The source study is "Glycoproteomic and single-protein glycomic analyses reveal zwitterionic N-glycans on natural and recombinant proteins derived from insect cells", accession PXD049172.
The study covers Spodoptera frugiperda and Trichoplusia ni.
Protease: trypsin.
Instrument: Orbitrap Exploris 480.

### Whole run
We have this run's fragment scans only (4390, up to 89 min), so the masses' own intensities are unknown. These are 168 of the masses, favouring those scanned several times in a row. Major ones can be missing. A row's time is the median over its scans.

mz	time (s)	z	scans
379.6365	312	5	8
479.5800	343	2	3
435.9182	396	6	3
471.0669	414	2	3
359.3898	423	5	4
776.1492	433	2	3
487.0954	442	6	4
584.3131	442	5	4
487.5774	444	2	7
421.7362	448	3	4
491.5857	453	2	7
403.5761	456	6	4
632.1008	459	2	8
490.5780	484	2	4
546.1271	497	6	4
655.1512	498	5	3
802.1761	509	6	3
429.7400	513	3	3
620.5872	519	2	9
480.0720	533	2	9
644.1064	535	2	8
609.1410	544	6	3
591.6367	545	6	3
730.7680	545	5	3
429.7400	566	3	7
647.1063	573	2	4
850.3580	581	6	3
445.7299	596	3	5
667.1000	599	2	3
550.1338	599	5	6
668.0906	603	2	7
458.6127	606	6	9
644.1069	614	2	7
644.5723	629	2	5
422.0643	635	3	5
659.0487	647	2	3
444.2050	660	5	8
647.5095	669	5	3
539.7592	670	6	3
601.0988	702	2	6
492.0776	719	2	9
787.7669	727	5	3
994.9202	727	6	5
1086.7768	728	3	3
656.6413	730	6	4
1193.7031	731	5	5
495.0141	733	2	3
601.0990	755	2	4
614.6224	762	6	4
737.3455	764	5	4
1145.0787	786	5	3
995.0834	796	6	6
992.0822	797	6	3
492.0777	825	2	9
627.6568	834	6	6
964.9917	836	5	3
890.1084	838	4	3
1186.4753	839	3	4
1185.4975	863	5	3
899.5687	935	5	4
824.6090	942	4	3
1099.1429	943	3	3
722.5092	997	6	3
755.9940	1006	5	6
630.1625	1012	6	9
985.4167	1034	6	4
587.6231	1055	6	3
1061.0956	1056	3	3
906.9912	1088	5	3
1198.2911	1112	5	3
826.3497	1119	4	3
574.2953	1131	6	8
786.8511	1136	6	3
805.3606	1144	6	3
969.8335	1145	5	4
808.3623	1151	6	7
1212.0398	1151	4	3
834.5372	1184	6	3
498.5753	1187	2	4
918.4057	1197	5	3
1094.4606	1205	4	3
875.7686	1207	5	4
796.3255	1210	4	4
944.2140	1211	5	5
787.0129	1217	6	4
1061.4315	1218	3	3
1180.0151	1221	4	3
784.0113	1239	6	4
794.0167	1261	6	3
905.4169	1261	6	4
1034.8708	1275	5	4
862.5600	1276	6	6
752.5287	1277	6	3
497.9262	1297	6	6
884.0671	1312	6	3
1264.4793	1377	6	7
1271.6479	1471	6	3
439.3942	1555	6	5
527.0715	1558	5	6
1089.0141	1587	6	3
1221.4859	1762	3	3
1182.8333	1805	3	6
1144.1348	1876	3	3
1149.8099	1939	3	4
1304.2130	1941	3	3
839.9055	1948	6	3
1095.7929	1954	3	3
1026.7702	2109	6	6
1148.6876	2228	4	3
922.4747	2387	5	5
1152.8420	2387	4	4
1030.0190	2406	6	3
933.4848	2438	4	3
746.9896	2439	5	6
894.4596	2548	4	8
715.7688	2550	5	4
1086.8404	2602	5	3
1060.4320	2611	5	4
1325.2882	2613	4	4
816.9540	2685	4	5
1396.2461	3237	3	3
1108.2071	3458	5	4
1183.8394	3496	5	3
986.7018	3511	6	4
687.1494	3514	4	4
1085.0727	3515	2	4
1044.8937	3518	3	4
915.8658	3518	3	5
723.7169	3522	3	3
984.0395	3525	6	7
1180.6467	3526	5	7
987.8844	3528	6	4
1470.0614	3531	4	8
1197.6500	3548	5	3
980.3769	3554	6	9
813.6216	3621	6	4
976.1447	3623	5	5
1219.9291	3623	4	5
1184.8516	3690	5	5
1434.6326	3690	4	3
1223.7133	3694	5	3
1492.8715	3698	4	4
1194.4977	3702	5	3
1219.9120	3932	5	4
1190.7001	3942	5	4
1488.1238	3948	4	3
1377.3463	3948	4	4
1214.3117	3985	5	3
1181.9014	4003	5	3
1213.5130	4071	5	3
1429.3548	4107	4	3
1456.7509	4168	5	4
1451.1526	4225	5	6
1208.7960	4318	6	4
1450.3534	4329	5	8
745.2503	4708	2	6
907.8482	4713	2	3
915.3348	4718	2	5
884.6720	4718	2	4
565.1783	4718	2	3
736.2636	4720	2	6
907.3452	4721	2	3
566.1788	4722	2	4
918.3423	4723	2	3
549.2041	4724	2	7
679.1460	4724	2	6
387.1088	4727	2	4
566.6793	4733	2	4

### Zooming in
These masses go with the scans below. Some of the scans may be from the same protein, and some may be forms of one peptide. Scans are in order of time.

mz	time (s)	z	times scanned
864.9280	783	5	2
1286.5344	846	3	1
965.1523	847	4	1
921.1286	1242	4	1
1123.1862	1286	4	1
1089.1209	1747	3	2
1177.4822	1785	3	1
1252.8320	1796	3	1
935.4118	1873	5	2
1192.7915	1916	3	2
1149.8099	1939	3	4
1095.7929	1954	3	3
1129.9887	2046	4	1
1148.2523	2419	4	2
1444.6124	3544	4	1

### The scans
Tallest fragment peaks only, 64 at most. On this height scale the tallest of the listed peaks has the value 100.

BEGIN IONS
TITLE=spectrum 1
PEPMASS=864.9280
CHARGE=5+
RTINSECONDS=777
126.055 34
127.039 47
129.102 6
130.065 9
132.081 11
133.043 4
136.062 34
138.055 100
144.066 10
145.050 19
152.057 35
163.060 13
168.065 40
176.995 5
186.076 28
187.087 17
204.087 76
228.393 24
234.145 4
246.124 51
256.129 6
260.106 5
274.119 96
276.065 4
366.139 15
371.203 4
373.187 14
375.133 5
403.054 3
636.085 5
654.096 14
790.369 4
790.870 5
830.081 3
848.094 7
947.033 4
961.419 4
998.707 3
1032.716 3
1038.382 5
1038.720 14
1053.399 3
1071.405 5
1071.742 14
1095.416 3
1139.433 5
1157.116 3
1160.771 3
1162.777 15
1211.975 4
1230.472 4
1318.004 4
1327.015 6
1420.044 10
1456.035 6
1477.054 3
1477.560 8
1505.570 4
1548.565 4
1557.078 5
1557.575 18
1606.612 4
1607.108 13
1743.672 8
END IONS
Annotated peaks: nothing assigned
Proposed peptide: no confident match

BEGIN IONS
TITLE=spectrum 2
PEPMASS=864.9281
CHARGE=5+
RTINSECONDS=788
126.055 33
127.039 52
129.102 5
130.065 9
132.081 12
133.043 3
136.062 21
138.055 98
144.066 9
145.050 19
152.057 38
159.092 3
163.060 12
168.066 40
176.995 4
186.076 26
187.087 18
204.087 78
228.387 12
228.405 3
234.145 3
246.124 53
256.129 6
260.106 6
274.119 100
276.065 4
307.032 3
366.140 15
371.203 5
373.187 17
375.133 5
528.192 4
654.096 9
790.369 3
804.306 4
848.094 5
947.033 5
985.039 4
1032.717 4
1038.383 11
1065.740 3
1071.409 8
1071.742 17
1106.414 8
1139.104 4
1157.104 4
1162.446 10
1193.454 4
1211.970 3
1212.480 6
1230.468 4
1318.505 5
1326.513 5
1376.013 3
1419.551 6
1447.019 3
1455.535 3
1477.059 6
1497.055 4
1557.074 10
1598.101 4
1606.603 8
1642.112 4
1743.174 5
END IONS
Annotated peaks: nothing assigned
Proposed peptide: no reliable match

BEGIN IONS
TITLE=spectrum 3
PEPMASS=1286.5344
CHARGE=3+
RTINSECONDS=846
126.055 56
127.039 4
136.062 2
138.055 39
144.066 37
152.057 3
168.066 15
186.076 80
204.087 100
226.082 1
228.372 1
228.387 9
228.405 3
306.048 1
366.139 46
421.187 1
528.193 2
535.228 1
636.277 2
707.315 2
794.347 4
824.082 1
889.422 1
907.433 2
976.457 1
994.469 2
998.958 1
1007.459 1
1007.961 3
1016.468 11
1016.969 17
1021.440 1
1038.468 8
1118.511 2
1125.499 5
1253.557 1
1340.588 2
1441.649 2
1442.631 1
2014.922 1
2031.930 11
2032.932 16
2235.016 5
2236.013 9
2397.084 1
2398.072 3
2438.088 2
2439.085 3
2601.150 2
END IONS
Annotated peaks: HexNAc fragment oxonium = 138.055, HexNAc fragment oxonium = 144.066, HexNAc-2H2O oxonium = 168.066, HexNAc-H2O oxonium = 186.076, HexNAc oxonium = 204.087, HexHexNAc oxonium = 366.139, y3 = 421.187, Hex2HexNAc oxonium = 528.193, y4 = 535.228, y5 = 636.277, y6 = 707.315, y7 = 794.347, b9-18 = 889.422, b9 = 907.433, b10-18 = 976.457, b10 = 994.469, Y0^2+ = 1016.468, Y0^2+ iso1 = 1016.969, y9-17 = 1021.440, y9 = 1038.468, y10 = 1125.499, y11 = 1253.557, y12 = 1340.588, y13 = 1441.649, Y0 = 2031.930, Y0 iso1 = 2032.932, Y1 = 2235.016, Y1 iso1 = 2236.013, Y2 = 2438.088, Y2 iso1 = 2439.085
Proposed peptide: ITTSSTTSQSPFSATN[+1825.6610]NC[+57.0215]K - 90%

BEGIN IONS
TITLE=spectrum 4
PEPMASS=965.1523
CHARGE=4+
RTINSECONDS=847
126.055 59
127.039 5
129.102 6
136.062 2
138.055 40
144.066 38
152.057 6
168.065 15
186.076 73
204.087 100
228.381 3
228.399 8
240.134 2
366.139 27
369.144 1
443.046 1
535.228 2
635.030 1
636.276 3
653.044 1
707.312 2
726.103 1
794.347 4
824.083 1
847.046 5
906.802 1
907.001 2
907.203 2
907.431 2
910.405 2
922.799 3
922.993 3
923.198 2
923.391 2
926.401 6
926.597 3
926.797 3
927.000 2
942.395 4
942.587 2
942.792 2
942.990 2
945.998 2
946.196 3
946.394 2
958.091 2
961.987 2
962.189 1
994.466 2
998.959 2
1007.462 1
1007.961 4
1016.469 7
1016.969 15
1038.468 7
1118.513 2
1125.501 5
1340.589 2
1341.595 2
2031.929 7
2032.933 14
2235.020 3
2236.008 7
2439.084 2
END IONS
Annotated peaks: y1-18 = 129.102, HexNAc fragment oxonium = 138.055, HexNAc fragment oxonium = 144.066, HexNAc-2H2O oxonium = 168.065, HexNAc-H2O oxonium = 186.076, HexNAc oxonium = 204.087, HexHexNAc oxonium = 366.139, y4 = 535.228, y5 = 636.276, y6 = 707.312, y7 = 794.347, b9 = 907.431, b10 = 994.466, Y0^2+ = 1016.469, Y0^2+ iso1 = 1016.969, y9 = 1038.468, y10 = 1125.501, y12 = 1340.589, y12 iso1 = 1341.595, Y0 = 2031.929, Y0 iso1 = 2032.933, Y1 = 2235.020, Y1 iso1 = 2236.008
Proposed peptide: ITTSSTTSQSPFSATN[+1825.6610]NC[+57.0215]K - 90%

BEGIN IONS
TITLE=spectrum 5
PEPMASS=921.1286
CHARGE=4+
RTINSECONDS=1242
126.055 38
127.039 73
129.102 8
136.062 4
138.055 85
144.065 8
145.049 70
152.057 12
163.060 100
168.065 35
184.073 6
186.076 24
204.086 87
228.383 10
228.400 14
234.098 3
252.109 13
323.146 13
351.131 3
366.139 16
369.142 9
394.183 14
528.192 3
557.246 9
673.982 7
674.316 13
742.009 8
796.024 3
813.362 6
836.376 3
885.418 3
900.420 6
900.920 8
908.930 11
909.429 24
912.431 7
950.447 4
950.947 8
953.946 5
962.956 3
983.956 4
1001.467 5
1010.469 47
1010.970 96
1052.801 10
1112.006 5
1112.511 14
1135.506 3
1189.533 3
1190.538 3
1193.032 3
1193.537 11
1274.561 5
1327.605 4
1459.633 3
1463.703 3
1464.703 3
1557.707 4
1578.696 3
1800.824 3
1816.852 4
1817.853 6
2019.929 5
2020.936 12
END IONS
Annotated peaks: y1-18 = 129.102, HexNAc fragment oxonium = 138.055, HexNAc fragment oxonium = 144.065, HexNAc-2H2O oxonium = 168.065, HexNAc-H2O oxonium = 186.076, HexNAc oxonium = 204.086, b3-18 = 234.098, b3 = 252.109, b4 = 323.146, HexHexNAc oxonium = 366.139, b5 = 394.183, Hex2HexNAc oxonium = 528.192, b6 = 557.246, Y1^3+ = 673.982, Y1^3+ iso1 = 674.316, b9 = 813.362, Y0^2+ = 908.930, Y0^2+ iso1 = 909.429, b10 = 912.431, Y1^2+ = 1010.469, Y1^2+ iso1 = 1010.970, Y2^2+ = 1112.006, b12 = 1189.533, b12 iso1 = 1190.538, Y3^2+ = 1193.032, Y0 = 1816.852, Y0 iso1 = 1817.853, Y1 = 2019.929
Proposed peptide: GGHAAYGQAVNYHMVN[+1864.6342]K - 90%

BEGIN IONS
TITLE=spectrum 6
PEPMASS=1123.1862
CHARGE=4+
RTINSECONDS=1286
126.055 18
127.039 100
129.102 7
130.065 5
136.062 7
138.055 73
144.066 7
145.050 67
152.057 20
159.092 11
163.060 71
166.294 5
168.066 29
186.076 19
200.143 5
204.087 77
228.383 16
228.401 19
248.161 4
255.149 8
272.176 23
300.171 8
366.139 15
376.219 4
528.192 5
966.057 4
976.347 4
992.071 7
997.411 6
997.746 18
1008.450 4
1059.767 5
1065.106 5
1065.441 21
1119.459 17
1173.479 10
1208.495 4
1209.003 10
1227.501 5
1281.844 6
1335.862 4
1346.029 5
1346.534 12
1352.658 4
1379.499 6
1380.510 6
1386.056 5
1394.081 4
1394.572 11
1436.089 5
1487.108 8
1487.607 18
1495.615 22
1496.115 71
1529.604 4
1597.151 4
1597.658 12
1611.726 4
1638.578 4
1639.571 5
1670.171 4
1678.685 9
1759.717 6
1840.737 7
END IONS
Annotated peaks: y1-18 = 129.102, HexNAc fragment oxonium = 138.055, HexNAc fragment oxonium = 144.066, imm W = 159.092, HexNAc-2H2O oxonium = 168.066, HexNAc-H2O oxonium = 186.076, HexNAc oxonium = 204.087, y2 = 248.161, a2 = 272.176, b2 = 300.171, HexHexNAc oxonium = 366.139, y3 = 376.219, Hex2HexNAc oxonium = 528.192, b8 = 976.347, Y1^3+ = 997.411, Y1^3+ iso1 = 997.746, Y2^3+ = 1065.106, b11 = 1379.499, b11 iso1 = 1380.510, Y0^2+ = 1394.081, Y0^2+ iso1 = 1394.572, Y1^2+ = 1495.615, Y1^2+ iso1 = 1496.115, Y2^2+ = 1597.151, Y2^2+ iso1 = 1597.658, b14 = 1638.578, b14 iso1 = 1639.571
Proposed peptide: WLC[+57.0215]DGDNDC[+57.0215]KDGSDERNC[+57.0215]TIQTK and an N-glycan of composition HexNAc2Hex8 (+1702.581 Da), position not fixed by the fragments - 90%

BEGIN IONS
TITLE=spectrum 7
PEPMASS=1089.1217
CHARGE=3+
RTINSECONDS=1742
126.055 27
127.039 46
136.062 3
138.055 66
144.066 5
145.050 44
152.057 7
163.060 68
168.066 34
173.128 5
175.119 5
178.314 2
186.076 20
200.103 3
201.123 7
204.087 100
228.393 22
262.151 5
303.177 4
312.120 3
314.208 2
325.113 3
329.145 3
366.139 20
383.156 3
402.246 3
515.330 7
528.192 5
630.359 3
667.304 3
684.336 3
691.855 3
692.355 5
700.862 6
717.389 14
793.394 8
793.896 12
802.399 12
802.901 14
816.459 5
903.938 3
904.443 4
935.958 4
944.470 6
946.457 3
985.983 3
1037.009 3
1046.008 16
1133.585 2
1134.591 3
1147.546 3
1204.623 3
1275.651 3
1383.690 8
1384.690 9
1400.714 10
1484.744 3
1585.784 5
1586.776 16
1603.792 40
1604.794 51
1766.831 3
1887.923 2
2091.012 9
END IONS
Annotated peaks: HexNAc fragment oxonium = 138.055, HexNAc fragment oxonium = 144.066, HexNAc-2H2O oxonium = 168.066, y1 = 175.119, HexNAc-H2O oxonium = 186.076, b2 = 200.103, HexNAc oxonium = 204.087, y2 = 303.177, b3-17 = 312.120, b3 = 329.145, HexHexNAc oxonium = 366.139, b4-17 = 383.156, y3 = 402.246, y4 = 515.330, Hex2HexNAc oxonium = 528.192, y5 = 630.359, b7-17 = 667.304, b7 = 684.336, Y0^2+ = 700.862, y6 = 717.389, Y1^2+ = 802.399, Y1^2+ iso1 = 802.901, y7 = 816.459, Y2^2+ = 903.938, Y2^2+ iso1 = 904.443, Y0 = 1400.714, Y1 = 1603.792, Y1 iso1 = 1604.794
Proposed peptide: QAEAAN[+1864.6342]VSDLVQR - 90%

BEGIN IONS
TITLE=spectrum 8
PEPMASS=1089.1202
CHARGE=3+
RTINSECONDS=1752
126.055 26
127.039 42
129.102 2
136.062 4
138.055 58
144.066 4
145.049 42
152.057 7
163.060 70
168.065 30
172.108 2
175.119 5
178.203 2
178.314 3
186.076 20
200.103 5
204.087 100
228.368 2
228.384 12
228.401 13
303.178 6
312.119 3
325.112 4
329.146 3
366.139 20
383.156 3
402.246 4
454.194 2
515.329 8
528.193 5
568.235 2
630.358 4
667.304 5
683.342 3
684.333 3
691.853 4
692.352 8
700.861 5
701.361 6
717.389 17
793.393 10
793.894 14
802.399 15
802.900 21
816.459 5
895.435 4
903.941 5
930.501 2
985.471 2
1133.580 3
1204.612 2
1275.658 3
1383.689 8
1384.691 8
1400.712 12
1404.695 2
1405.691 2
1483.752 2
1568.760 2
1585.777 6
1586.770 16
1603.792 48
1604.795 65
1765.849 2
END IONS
Annotated peaks: HexNAc fragment oxonium = 138.055, HexNAc fragment oxonium = 144.066, HexNAc-2H2O oxonium = 168.065, a2 = 172.108, y1 = 175.119, HexNAc-H2O oxonium = 186.076, b2 = 200.103, HexNAc oxonium = 204.087, y2 = 303.178, b3-17 = 312.119, b3 = 329.146, HexHexNAc oxonium = 366.139, b4-17 = 383.156, y3 = 402.246, b5-17 = 454.194, y4 = 515.329, Hex2HexNAc oxonium = 528.193, b6-17 = 568.235, y5 = 630.358, b7-17 = 667.304, b7 = 684.333, Y0^2+ = 700.861, Y0^2+ iso1 = 701.361, y6 = 717.389, Y1^2+ = 802.399, Y1^2+ iso1 = 802.900, y7 = 816.459, Y2^2+ = 903.941, y8 = 930.501, Y0 = 1400.712, Y1 = 1603.792, Y1 iso1 = 1604.795
Proposed peptide: QAEAAN[+1864.6342]VSDLVQR - 90%

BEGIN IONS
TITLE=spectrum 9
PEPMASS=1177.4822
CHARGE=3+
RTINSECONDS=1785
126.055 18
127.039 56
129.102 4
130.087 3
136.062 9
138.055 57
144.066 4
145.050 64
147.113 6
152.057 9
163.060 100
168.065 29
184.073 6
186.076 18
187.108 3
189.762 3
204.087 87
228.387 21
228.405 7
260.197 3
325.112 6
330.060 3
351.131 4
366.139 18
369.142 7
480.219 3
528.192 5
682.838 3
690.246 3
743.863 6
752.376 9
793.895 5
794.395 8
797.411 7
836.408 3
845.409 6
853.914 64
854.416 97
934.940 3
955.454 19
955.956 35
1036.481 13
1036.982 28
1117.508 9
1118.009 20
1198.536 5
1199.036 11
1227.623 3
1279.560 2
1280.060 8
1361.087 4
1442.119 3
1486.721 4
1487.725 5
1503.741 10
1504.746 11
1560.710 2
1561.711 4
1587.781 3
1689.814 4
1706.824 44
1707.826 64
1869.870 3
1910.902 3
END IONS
Annotated peaks: y1-18 = 129.102, y1-17 = 130.087, HexNAc fragment oxonium = 138.055, HexNAc fragment oxonium = 144.066, y1 = 147.113, HexNAc-2H2O oxonium = 168.065, HexNAc-H2O oxonium = 186.076, a2 = 187.108, HexNAc oxonium = 204.087, y2 = 260.197, HexHexNAc oxonium = 366.139, b4 = 480.219, Hex2HexNAc oxonium = 528.192, Y0^2+ = 752.376, b7 = 794.395, y7 = 797.411, Y1^2+ = 853.914, Y1^2+ iso1 = 854.416, Y2^2+ = 955.454, Y2^2+ iso1 = 955.956, Y3^2+ = 1036.481, Y3^2+ iso1 = 1036.982, Y4^2+ = 1117.508, Y4^2+ iso1 = 1118.009, Y5^2+ = 1198.536, Y5^2+ iso1 = 1199.036, Y0 = 1503.741, Y0 iso1 = 1504.746, Y1 = 1706.824, Y1 iso1 = 1707.826
Proposed peptide: DVQHN[+2026.6870]ISSSEFIK - 90%

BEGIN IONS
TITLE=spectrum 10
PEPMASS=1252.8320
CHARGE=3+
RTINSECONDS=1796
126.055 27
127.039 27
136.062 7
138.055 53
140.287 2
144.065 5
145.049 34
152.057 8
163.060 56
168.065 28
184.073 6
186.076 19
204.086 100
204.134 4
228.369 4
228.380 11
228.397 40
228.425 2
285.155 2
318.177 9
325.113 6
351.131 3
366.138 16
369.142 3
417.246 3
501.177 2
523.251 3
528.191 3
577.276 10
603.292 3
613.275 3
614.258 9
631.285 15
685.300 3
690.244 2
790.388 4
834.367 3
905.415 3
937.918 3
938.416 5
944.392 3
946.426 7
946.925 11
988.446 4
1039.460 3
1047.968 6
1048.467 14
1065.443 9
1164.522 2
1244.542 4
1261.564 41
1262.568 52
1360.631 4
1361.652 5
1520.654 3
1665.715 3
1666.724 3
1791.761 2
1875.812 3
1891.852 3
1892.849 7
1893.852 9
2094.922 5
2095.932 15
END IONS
Annotated peaks: HexNAc fragment oxonium = 138.055, HexNAc fragment oxonium = 144.065, HexNAc-2H2O oxonium = 168.065, HexNAc-H2O oxonium = 186.076, HexNAc oxonium = 204.086, y2 = 204.134, b3 = 285.155, y3 = 318.177, HexHexNAc oxonium = 366.138, y4 = 417.246, Hex2HexNAc oxonium = 528.191, y5 = 577.276, a6 = 603.292, b6-18 = 613.275, b6-17 = 614.258, b6 = 631.285, PVC[+57.0215]DNV internal = 685.300, y7 = 790.388, y8 = 905.415, Y0^2+ = 946.426, Y0^2+ iso1 = 946.925, Y1^2+ = 1047.968, Y1^2+ iso1 = 1048.467, y9 = 1065.443, y10 = 1164.522, y11-17 = 1244.542, y11 = 1261.564, y11 iso1 = 1262.568, y12 = 1360.631, y13 = 1520.654, Y0 = 1891.852, Y0 iso1 = 1892.849, Y0 iso2 = 1893.852, Y1 = 2094.922
Proposed peptide: LNGSC[+57.0215]VPVC[+57.0215]DNVC[+57.0215]VNGK and an N-glycan of composition HexNAc2Hex9 (+1864.634 Da), position not fixed by the fragments - 90%

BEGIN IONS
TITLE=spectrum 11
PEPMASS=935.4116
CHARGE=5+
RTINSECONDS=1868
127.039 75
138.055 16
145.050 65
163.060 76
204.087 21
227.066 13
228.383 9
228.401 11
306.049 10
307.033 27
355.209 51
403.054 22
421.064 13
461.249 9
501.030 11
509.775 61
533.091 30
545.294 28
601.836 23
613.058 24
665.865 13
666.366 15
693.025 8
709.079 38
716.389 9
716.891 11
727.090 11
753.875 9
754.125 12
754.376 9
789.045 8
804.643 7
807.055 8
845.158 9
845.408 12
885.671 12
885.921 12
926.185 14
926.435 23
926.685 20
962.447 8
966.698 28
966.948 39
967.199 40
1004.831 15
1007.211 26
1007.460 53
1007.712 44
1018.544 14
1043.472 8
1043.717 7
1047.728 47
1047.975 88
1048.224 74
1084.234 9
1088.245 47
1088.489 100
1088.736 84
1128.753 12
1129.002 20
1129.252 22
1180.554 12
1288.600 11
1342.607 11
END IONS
Annotated peaks: nothing assigned
Proposed peptide: not identified

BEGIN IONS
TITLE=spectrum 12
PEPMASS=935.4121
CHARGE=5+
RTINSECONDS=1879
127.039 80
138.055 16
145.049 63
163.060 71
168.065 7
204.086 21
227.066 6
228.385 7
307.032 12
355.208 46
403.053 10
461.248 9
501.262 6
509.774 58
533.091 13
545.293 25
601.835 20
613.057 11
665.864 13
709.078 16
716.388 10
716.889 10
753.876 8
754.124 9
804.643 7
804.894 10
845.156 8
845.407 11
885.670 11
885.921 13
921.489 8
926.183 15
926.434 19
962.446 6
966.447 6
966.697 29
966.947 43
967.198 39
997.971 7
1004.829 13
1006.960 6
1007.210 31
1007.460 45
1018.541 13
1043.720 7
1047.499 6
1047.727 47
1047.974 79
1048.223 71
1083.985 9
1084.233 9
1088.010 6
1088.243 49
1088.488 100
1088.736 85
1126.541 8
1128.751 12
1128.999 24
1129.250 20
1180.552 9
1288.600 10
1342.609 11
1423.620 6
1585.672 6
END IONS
Annotated peaks: nothing assigned
Proposed peptide: unidentified

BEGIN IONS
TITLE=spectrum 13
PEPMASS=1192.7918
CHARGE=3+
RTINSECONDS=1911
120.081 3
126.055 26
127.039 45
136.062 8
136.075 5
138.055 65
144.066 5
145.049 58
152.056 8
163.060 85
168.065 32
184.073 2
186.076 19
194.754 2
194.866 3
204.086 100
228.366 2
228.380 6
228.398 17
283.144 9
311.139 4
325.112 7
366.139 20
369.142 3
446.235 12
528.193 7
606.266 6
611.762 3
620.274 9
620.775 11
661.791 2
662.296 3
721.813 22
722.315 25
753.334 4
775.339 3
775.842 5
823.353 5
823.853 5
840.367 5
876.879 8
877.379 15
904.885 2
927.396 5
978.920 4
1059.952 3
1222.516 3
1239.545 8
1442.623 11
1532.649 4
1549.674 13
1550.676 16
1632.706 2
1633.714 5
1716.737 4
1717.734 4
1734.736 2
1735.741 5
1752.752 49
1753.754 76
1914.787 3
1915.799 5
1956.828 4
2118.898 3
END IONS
Annotated peaks: imm F = 120.081, imm Y = 136.075, HexNAc fragment oxonium = 138.055, HexNAc fragment oxonium = 144.066, HexNAc-2H2O oxonium = 168.065, HexNAc-H2O oxonium = 186.076, HexNAc oxonium = 204.086, a2 = 283.144, b2 = 311.139, HexHexNAc oxonium = 366.139, y4 = 446.235, Hex2HexNAc oxonium = 528.193, y5 = 606.266, y11-17^2+ = 611.762, y11^2+ = 620.274, y11^2+ iso1 = 620.775, y6 = 753.334, Y0^2+ = 775.339, Y0^2+ iso1 = 775.842, y7 = 840.367, Y1^2+ = 876.879, Y1^2+ iso1 = 877.379, y8 = 927.396, y11-17 = 1222.516, y11 = 1239.545, Y0 = 1549.674, Y0 iso1 = 1550.676, Y1 = 1752.752, Y1 iso1 = 1753.754
Proposed peptide: YFPTN[+2026.6870]SSFC[+57.0215]PSSR - 90%

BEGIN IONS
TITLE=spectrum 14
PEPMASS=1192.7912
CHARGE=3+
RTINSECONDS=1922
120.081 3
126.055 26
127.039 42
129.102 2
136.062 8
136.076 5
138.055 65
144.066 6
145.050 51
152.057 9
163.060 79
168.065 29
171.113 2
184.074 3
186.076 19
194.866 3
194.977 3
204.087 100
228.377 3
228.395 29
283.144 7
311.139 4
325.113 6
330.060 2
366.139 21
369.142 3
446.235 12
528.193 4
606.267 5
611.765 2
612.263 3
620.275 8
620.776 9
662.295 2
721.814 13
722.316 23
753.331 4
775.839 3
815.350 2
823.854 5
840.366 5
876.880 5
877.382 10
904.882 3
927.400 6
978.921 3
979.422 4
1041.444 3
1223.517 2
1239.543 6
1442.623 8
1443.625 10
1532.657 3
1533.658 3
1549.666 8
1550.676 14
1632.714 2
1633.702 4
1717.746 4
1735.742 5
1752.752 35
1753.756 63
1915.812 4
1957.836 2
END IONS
Annotated peaks: imm F = 120.081, imm Y = 136.076, HexNAc fragment oxonium = 138.055, HexNAc fragment oxonium = 144.066, HexNAc-2H2O oxonium = 168.065, HexNAc-H2O oxonium = 186.076, HexNAc oxonium = 204.087, a2 = 283.144, b2 = 311.139, HexHexNAc oxonium = 366.139, y4 = 446.235, Hex2HexNAc oxonium = 528.193, y5 = 606.267, y11-17^2+ = 611.765, y11-17^2+ iso1 = 612.263, y11^2+ = 620.275, y11^2+ iso1 = 620.776, y6 = 753.331, y7 = 840.366, Y1^2+ = 876.880, Y1^2+ iso1 = 877.382, y8 = 927.400, y9 = 1041.444, y11 = 1239.543, Y0 = 1549.666, Y1 = 1752.752, Y1 iso1 = 1753.756
Proposed peptide: YFPTN[+2026.6870]SSFC[+57.0215]PSSR - 90%

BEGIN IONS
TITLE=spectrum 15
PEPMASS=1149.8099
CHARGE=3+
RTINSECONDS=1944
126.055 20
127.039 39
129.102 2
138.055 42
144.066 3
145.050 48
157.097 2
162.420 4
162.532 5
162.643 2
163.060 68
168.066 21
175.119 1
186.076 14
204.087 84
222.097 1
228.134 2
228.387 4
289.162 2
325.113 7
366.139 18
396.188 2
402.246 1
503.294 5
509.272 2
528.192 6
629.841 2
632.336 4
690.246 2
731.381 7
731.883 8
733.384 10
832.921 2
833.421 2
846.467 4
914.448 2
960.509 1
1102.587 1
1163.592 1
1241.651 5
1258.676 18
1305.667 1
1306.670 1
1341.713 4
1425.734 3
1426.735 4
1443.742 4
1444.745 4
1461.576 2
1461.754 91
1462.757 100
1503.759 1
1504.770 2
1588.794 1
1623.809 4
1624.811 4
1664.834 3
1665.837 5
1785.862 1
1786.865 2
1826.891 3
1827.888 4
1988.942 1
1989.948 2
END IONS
Annotated peaks: a2 = 129.102, HexNAc fragment oxonium = 138.055, HexNAc fragment oxonium = 144.066, b2 = 157.097, HexNAc-2H2O oxonium = 168.066, y1 = 175.119, HexNAc-H2O oxonium = 186.076, HexNAc oxonium = 204.087, b3 = 228.134, y2 = 289.162, HexHexNAc oxonium = 366.139, b5-17 = 396.188, y3 = 402.246, y4 = 503.294, b6-17 = 509.272, Hex2HexNAc oxonium = 528.192, Y0^2+ = 629.841, y5 = 632.336, Y1^2+ = 731.381, Y1^2+ iso1 = 731.883, y6 = 733.384, Y2^2+ = 832.921, Y2^2+ iso1 = 833.421, y7 = 846.467, y8 = 960.509, y10 = 1102.587, Y0 = 1258.676, Y1 = 1461.754, Y1 iso1 = 1462.757, Y2 = 1664.834, Y2 iso1 = 1665.837, Y3 = 1826.891, Y3 iso1 = 1827.888, Y4 = 1988.942, Y4 iso1 = 1989.948
Proposed peptide: GVAAN[+2188.7398]LTETLNR - 90%

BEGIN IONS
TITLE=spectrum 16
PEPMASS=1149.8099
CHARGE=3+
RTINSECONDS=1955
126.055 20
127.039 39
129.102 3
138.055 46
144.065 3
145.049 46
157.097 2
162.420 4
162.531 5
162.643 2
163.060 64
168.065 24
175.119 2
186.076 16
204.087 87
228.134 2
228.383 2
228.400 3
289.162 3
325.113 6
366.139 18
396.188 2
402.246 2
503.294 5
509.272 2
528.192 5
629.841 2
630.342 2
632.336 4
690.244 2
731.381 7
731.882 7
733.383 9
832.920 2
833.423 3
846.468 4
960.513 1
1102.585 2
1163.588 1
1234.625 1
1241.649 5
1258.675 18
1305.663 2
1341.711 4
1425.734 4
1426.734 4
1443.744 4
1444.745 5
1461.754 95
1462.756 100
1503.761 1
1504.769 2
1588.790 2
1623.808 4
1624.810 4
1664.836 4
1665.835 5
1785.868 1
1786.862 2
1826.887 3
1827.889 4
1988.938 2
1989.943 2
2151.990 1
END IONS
Annotated peaks: a2 = 129.102, HexNAc fragment oxonium = 138.055, HexNAc fragment oxonium = 144.065, b2 = 157.097, HexNAc-2H2O oxonium = 168.065, y1 = 175.119, HexNAc-H2O oxonium = 186.076, HexNAc oxonium = 204.087, b3 = 228.134, y2 = 289.162, HexHexNAc oxonium = 366.139, b5-17 = 396.188, y3 = 402.246, y4 = 503.294, b6-17 = 509.272, Hex2HexNAc oxonium = 528.192, Y0^2+ = 629.841, Y0^2+ iso1 = 630.342, y5 = 632.336, Y1^2+ = 731.381, Y1^2+ iso1 = 731.882, y6 = 733.383, Y2^2+ = 832.920, Y2^2+ iso1 = 833.423, y7 = 846.468, y8 = 960.513, y10 = 1102.585, Y0 = 1258.675, Y1 = 1461.754, Y1 iso1 = 1462.756, Y2 = 1664.836, Y2 iso1 = 1665.835, Y3 = 1826.887, Y3 iso1 = 1827.889, Y4 = 1988.938, Y4 iso1 = 1989.943
Proposed peptide: GVAAN[+2188.7398]LTETLNR - 90%

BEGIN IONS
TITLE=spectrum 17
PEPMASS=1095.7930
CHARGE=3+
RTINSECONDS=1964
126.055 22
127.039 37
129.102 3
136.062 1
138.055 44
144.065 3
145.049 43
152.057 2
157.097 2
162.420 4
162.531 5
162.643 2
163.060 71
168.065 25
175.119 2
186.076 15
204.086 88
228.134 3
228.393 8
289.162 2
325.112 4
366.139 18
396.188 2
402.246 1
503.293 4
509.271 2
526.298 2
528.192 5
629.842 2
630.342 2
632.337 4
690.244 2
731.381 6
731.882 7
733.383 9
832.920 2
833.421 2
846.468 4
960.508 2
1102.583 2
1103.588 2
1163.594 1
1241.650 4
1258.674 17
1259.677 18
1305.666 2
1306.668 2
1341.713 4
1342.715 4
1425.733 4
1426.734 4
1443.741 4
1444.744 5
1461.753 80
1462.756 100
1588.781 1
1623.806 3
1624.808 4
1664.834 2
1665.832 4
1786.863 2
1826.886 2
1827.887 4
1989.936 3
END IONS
Annotated peaks: a2 = 129.102, HexNAc fragment oxonium = 138.055, HexNAc fragment oxonium = 144.065, b2 = 157.097, HexNAc-2H2O oxonium = 168.065, y1 = 175.119, HexNAc-H2O oxonium = 186.076, HexNAc oxonium = 204.086, b3 = 228.134, y2 = 289.162, HexHexNAc oxonium = 366.139, b5-17 = 396.188, y3 = 402.246, y4 = 503.293, b6-17 = 509.271, b6 = 526.298, Hex2HexNAc oxonium = 528.192, Y0^2+ = 629.842, Y0^2+ iso1 = 630.342, y5 = 632.337, Y1^2+ = 731.381, Y1^2+ iso1 = 731.882, y6 = 733.383, Y2^2+ = 832.920, Y2^2+ iso1 = 833.421, y7 = 846.468, y8 = 960.508, y10 = 1102.583, y10 iso1 = 1103.588, Y0 = 1258.674, Y0 iso1 = 1259.677, Y1 = 1461.753, Y1 iso1 = 1462.756, Y2 = 1664.834, Y2 iso1 = 1665.832, Y3 = 1826.886, Y3 iso1 = 1827.887
Proposed peptide: GVAAN[+2026.6870]LTETLNR - 90%

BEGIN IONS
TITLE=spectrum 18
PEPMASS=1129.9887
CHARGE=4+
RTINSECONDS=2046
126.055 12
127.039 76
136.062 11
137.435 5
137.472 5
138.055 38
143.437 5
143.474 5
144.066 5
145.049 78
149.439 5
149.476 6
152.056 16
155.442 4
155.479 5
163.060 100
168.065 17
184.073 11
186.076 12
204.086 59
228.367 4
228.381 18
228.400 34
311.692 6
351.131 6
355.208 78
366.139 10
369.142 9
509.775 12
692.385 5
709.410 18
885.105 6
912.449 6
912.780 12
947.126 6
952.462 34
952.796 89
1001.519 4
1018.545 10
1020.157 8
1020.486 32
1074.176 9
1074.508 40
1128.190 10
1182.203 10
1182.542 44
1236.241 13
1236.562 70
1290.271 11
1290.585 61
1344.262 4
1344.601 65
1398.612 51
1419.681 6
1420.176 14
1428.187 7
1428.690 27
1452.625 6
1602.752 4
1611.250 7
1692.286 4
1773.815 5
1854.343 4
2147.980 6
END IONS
Annotated peaks: nothing assigned
Proposed peptide: not identified

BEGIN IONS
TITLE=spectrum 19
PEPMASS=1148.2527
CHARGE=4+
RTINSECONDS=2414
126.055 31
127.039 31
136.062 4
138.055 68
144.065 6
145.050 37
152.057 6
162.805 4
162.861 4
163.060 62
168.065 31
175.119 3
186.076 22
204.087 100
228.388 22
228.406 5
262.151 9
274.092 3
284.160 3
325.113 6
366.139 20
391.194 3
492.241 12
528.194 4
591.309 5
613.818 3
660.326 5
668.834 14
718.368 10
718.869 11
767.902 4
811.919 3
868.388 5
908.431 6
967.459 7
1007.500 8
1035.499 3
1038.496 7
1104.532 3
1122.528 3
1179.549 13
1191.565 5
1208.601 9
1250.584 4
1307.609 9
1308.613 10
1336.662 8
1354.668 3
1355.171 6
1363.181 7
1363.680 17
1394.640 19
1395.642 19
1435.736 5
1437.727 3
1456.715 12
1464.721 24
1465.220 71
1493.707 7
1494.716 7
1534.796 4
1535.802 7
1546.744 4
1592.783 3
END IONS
Annotated peaks: HexNAc fragment oxonium = 138.055, HexNAc fragment oxonium = 144.065, HexNAc-2H2O oxonium = 168.065, y1 = 175.119, HexNAc-H2O oxonium = 186.076, HexNAc oxonium = 204.087, y2 = 262.151, b3-18 = 284.160, HexHexNAc oxonium = 366.139, y3 = 391.194, y4 = 492.241, Hex2HexNAc oxonium = 528.194, y5 = 591.309, b13-17^2+ = 660.326, b13^2+ = 668.834, b14^2+ = 718.368, b14^2+ iso1 = 718.869, b15^2+ = 767.902, b8 = 868.388, b9 = 967.459, b10 = 1038.496, y11 = 1104.532, y12 = 1191.565, b12 = 1208.601, b13 = 1336.662, Y0^2+ = 1363.181, Y0^2+ iso1 = 1363.680, b14 = 1435.736, Y1^2+ = 1464.721, Y1^2+ iso1 = 1465.220, b15 = 1534.796, b15 iso1 = 1535.802
Proposed peptide: TSISNNNHVAGLQVVSGAGDVN[+1864.6342]VTESR - 90%

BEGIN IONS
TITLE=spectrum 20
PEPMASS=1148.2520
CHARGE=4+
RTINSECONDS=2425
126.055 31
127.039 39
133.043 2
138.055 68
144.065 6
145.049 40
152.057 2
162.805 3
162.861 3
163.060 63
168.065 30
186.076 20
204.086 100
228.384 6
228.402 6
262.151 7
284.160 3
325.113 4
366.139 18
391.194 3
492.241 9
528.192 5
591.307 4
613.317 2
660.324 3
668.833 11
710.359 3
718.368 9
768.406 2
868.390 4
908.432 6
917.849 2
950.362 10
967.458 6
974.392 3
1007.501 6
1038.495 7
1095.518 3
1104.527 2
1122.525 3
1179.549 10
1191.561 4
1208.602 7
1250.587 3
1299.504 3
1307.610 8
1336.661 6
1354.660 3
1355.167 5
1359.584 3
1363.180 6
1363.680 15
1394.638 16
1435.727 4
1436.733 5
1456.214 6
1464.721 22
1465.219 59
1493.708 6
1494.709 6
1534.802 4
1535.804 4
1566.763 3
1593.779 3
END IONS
Annotated peaks: HexNAc fragment oxonium = 138.055, HexNAc fragment oxonium = 144.065, HexNAc-2H2O oxonium = 168.065, HexNAc-H2O oxonium = 186.076, HexNAc oxonium = 204.086, y2 = 262.151, b3-18 = 284.160, HexHexNAc oxonium = 366.139, y3 = 391.194, y4 = 492.241, Hex2HexNAc oxonium = 528.192, y5 = 591.307, b13-17^2+ = 660.324, b13^2+ = 668.833, b14^2+ = 718.368, b8 = 868.390, b9 = 967.458, b10 = 1038.495, b11 = 1095.518, y11 = 1104.527, y12 = 1191.561, b12 = 1208.602, b13 = 1336.661, Y0^2+ = 1363.180, Y0^2+ iso1 = 1363.680, b14 = 1435.727, b14 iso1 = 1436.733, Y1^2+ = 1464.721, Y1^2+ iso1 = 1465.219, b15 = 1534.802, b15 iso1 = 1535.804
Proposed peptide: TSISNNNHVAGLQVVSGAGDVN[+1864.6342]VTESR - 90%

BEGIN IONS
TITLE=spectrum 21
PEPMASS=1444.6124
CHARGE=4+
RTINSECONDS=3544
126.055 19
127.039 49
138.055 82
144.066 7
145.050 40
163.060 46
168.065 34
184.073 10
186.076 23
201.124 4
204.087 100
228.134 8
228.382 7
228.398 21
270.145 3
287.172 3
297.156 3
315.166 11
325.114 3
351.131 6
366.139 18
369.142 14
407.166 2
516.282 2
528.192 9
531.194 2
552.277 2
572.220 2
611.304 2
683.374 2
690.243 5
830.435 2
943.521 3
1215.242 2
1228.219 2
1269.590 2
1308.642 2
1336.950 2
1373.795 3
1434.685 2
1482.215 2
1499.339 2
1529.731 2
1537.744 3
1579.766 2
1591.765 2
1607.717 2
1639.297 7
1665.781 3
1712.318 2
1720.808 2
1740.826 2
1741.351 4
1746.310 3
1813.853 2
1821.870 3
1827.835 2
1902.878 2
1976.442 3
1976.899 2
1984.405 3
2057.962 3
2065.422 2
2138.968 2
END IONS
Annotated peaks: HexNAc fragment oxonium = 138.055, HexNAc fragment oxonium = 144.066, HexNAc-2H2O oxonium = 168.065, HexNAc-H2O oxonium = 186.076, LS internal = 201.124, HexNAc oxonium = 204.087, b3 = 228.134, a4 = 287.172, b4-18 = 297.156, b4 = 315.166, HexHexNAc oxonium = 366.139, PSALF internal = 516.282, Hex2HexNAc oxonium = 528.192, b7-18 = 552.277, y5 = 611.304, b8 = 683.374, b9 = 830.435, b10 = 943.521, b13 = 1308.642, Y1^2+ = 1537.744, Y2^2+ = 1639.297, Y2+Fuc^2+ = 1712.318
Proposed peptide: GGLSPSALFISYDYGKNFTNKTESFK with an N-glycan of about 2903 Da, composition not settled, taking the precursor as the M+1 isotope peak - 90%

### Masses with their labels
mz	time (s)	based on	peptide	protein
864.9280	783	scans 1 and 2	no label	-
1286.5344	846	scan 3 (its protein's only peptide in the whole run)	ITTSSTTSQSPFSATN[+1825.6610]NC[+57.0215]K	SFRICE_016768 (A0A2H1W3U9) (rests on one peptide)
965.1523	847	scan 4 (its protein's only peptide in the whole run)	ITTSSTTSQSPFSATN[+1825.6610]NC[+57.0215]K	SFRICE_016768 (A0A2H1W3U9) (rests on one peptide)
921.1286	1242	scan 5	GGHAAYGQAVNYHMVN[+1864.6342]K	NPC intracellular cholesterol transporter 1 isoform X1 (A0A9R0DMH8)
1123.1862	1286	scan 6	WLC[+57.0215]DGDNDC[+57.0215]KDGSDERNC[+57.0215]TIQTK with an N-glycan of composition HexNAc2Hex8 (+1702.581 Da) (unlocalised)	Sortilin-related receptor (A0A9R0D2J0)
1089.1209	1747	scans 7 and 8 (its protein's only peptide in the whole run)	QAEAAN[+1864.6342]VSDLVQR	Alpha-(1,6)-fucosyltransferase isoform X1 (A0A9R0DN98) (rests on one peptide)
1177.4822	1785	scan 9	DVQHN[+2026.6870]ISSSEFIK	Protein bark beetle isoform X1 (A0A9R0EH76)
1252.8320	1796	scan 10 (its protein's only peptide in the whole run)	LNGSC[+57.0215]VPVC[+57.0215]DNVC[+57.0215]VNGK plus an N-glycan of composition HexNAc2Hex9 (+1864.634 Da), site not determined	a variant or close relative of Platelet endothelial aggregation receptor 1 (A0A9R0EBP2) (rests on one peptide)
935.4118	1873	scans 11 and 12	no label	-
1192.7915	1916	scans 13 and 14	YFPTN[+2026.6870]SSFC[+57.0215]PSSR	NPC intracellular cholesterol transporter 1 isoform X1 (A0A9R0DMH8)
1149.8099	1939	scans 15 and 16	GVAAN[+2188.7398]LTETLNR	NPC intracellular cholesterol transporter 1 isoform X1 (A0A9R0DMH8)
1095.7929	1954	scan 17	GVAAN[+2026.6870]LTETLNR	NPC intracellular cholesterol transporter 1 isoform X1 (A0A9R0DMH8)
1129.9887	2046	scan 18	no label	-
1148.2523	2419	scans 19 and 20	TSISNNNHVAGLQVVSGAGDVN[+1864.6342]VTESR	Protein bark beetle isoform X1 (A0A9R0EH76)
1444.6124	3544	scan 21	GGLSPSALFISYDYGKNFTNKTESFK with an N-glycan of about 2903 Da, composition not settled, taking the precursor as the M+1 isotope peak	Sortilin-related receptor (A0A9R0D2J0)

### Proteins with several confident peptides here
- Scans 5, 13, 14, 15, 16 and 17: 3 peptides of NPC intracellular cholesterol transporter 1 isoform X1 (LOC118272229, A0A9R0DMH8). These scans cover residues 991-1003, 1046-1062 and 1094-1105 of its 1338 residues.
- Scans 6 and 21: 2 peptides of Sortilin-related receptor (LOC118267786, A0A9R0D2J0). These scans cover residues 293-318 and 1354-1376 of its 2347 residues.
- Scans 9, 19 and 20: 2 peptides of Protein bark beetle isoform X1 (LOC118265475, A0A9R0EH76). These scans cover residues 554-580 and 2249-2261 of its 3035 residues.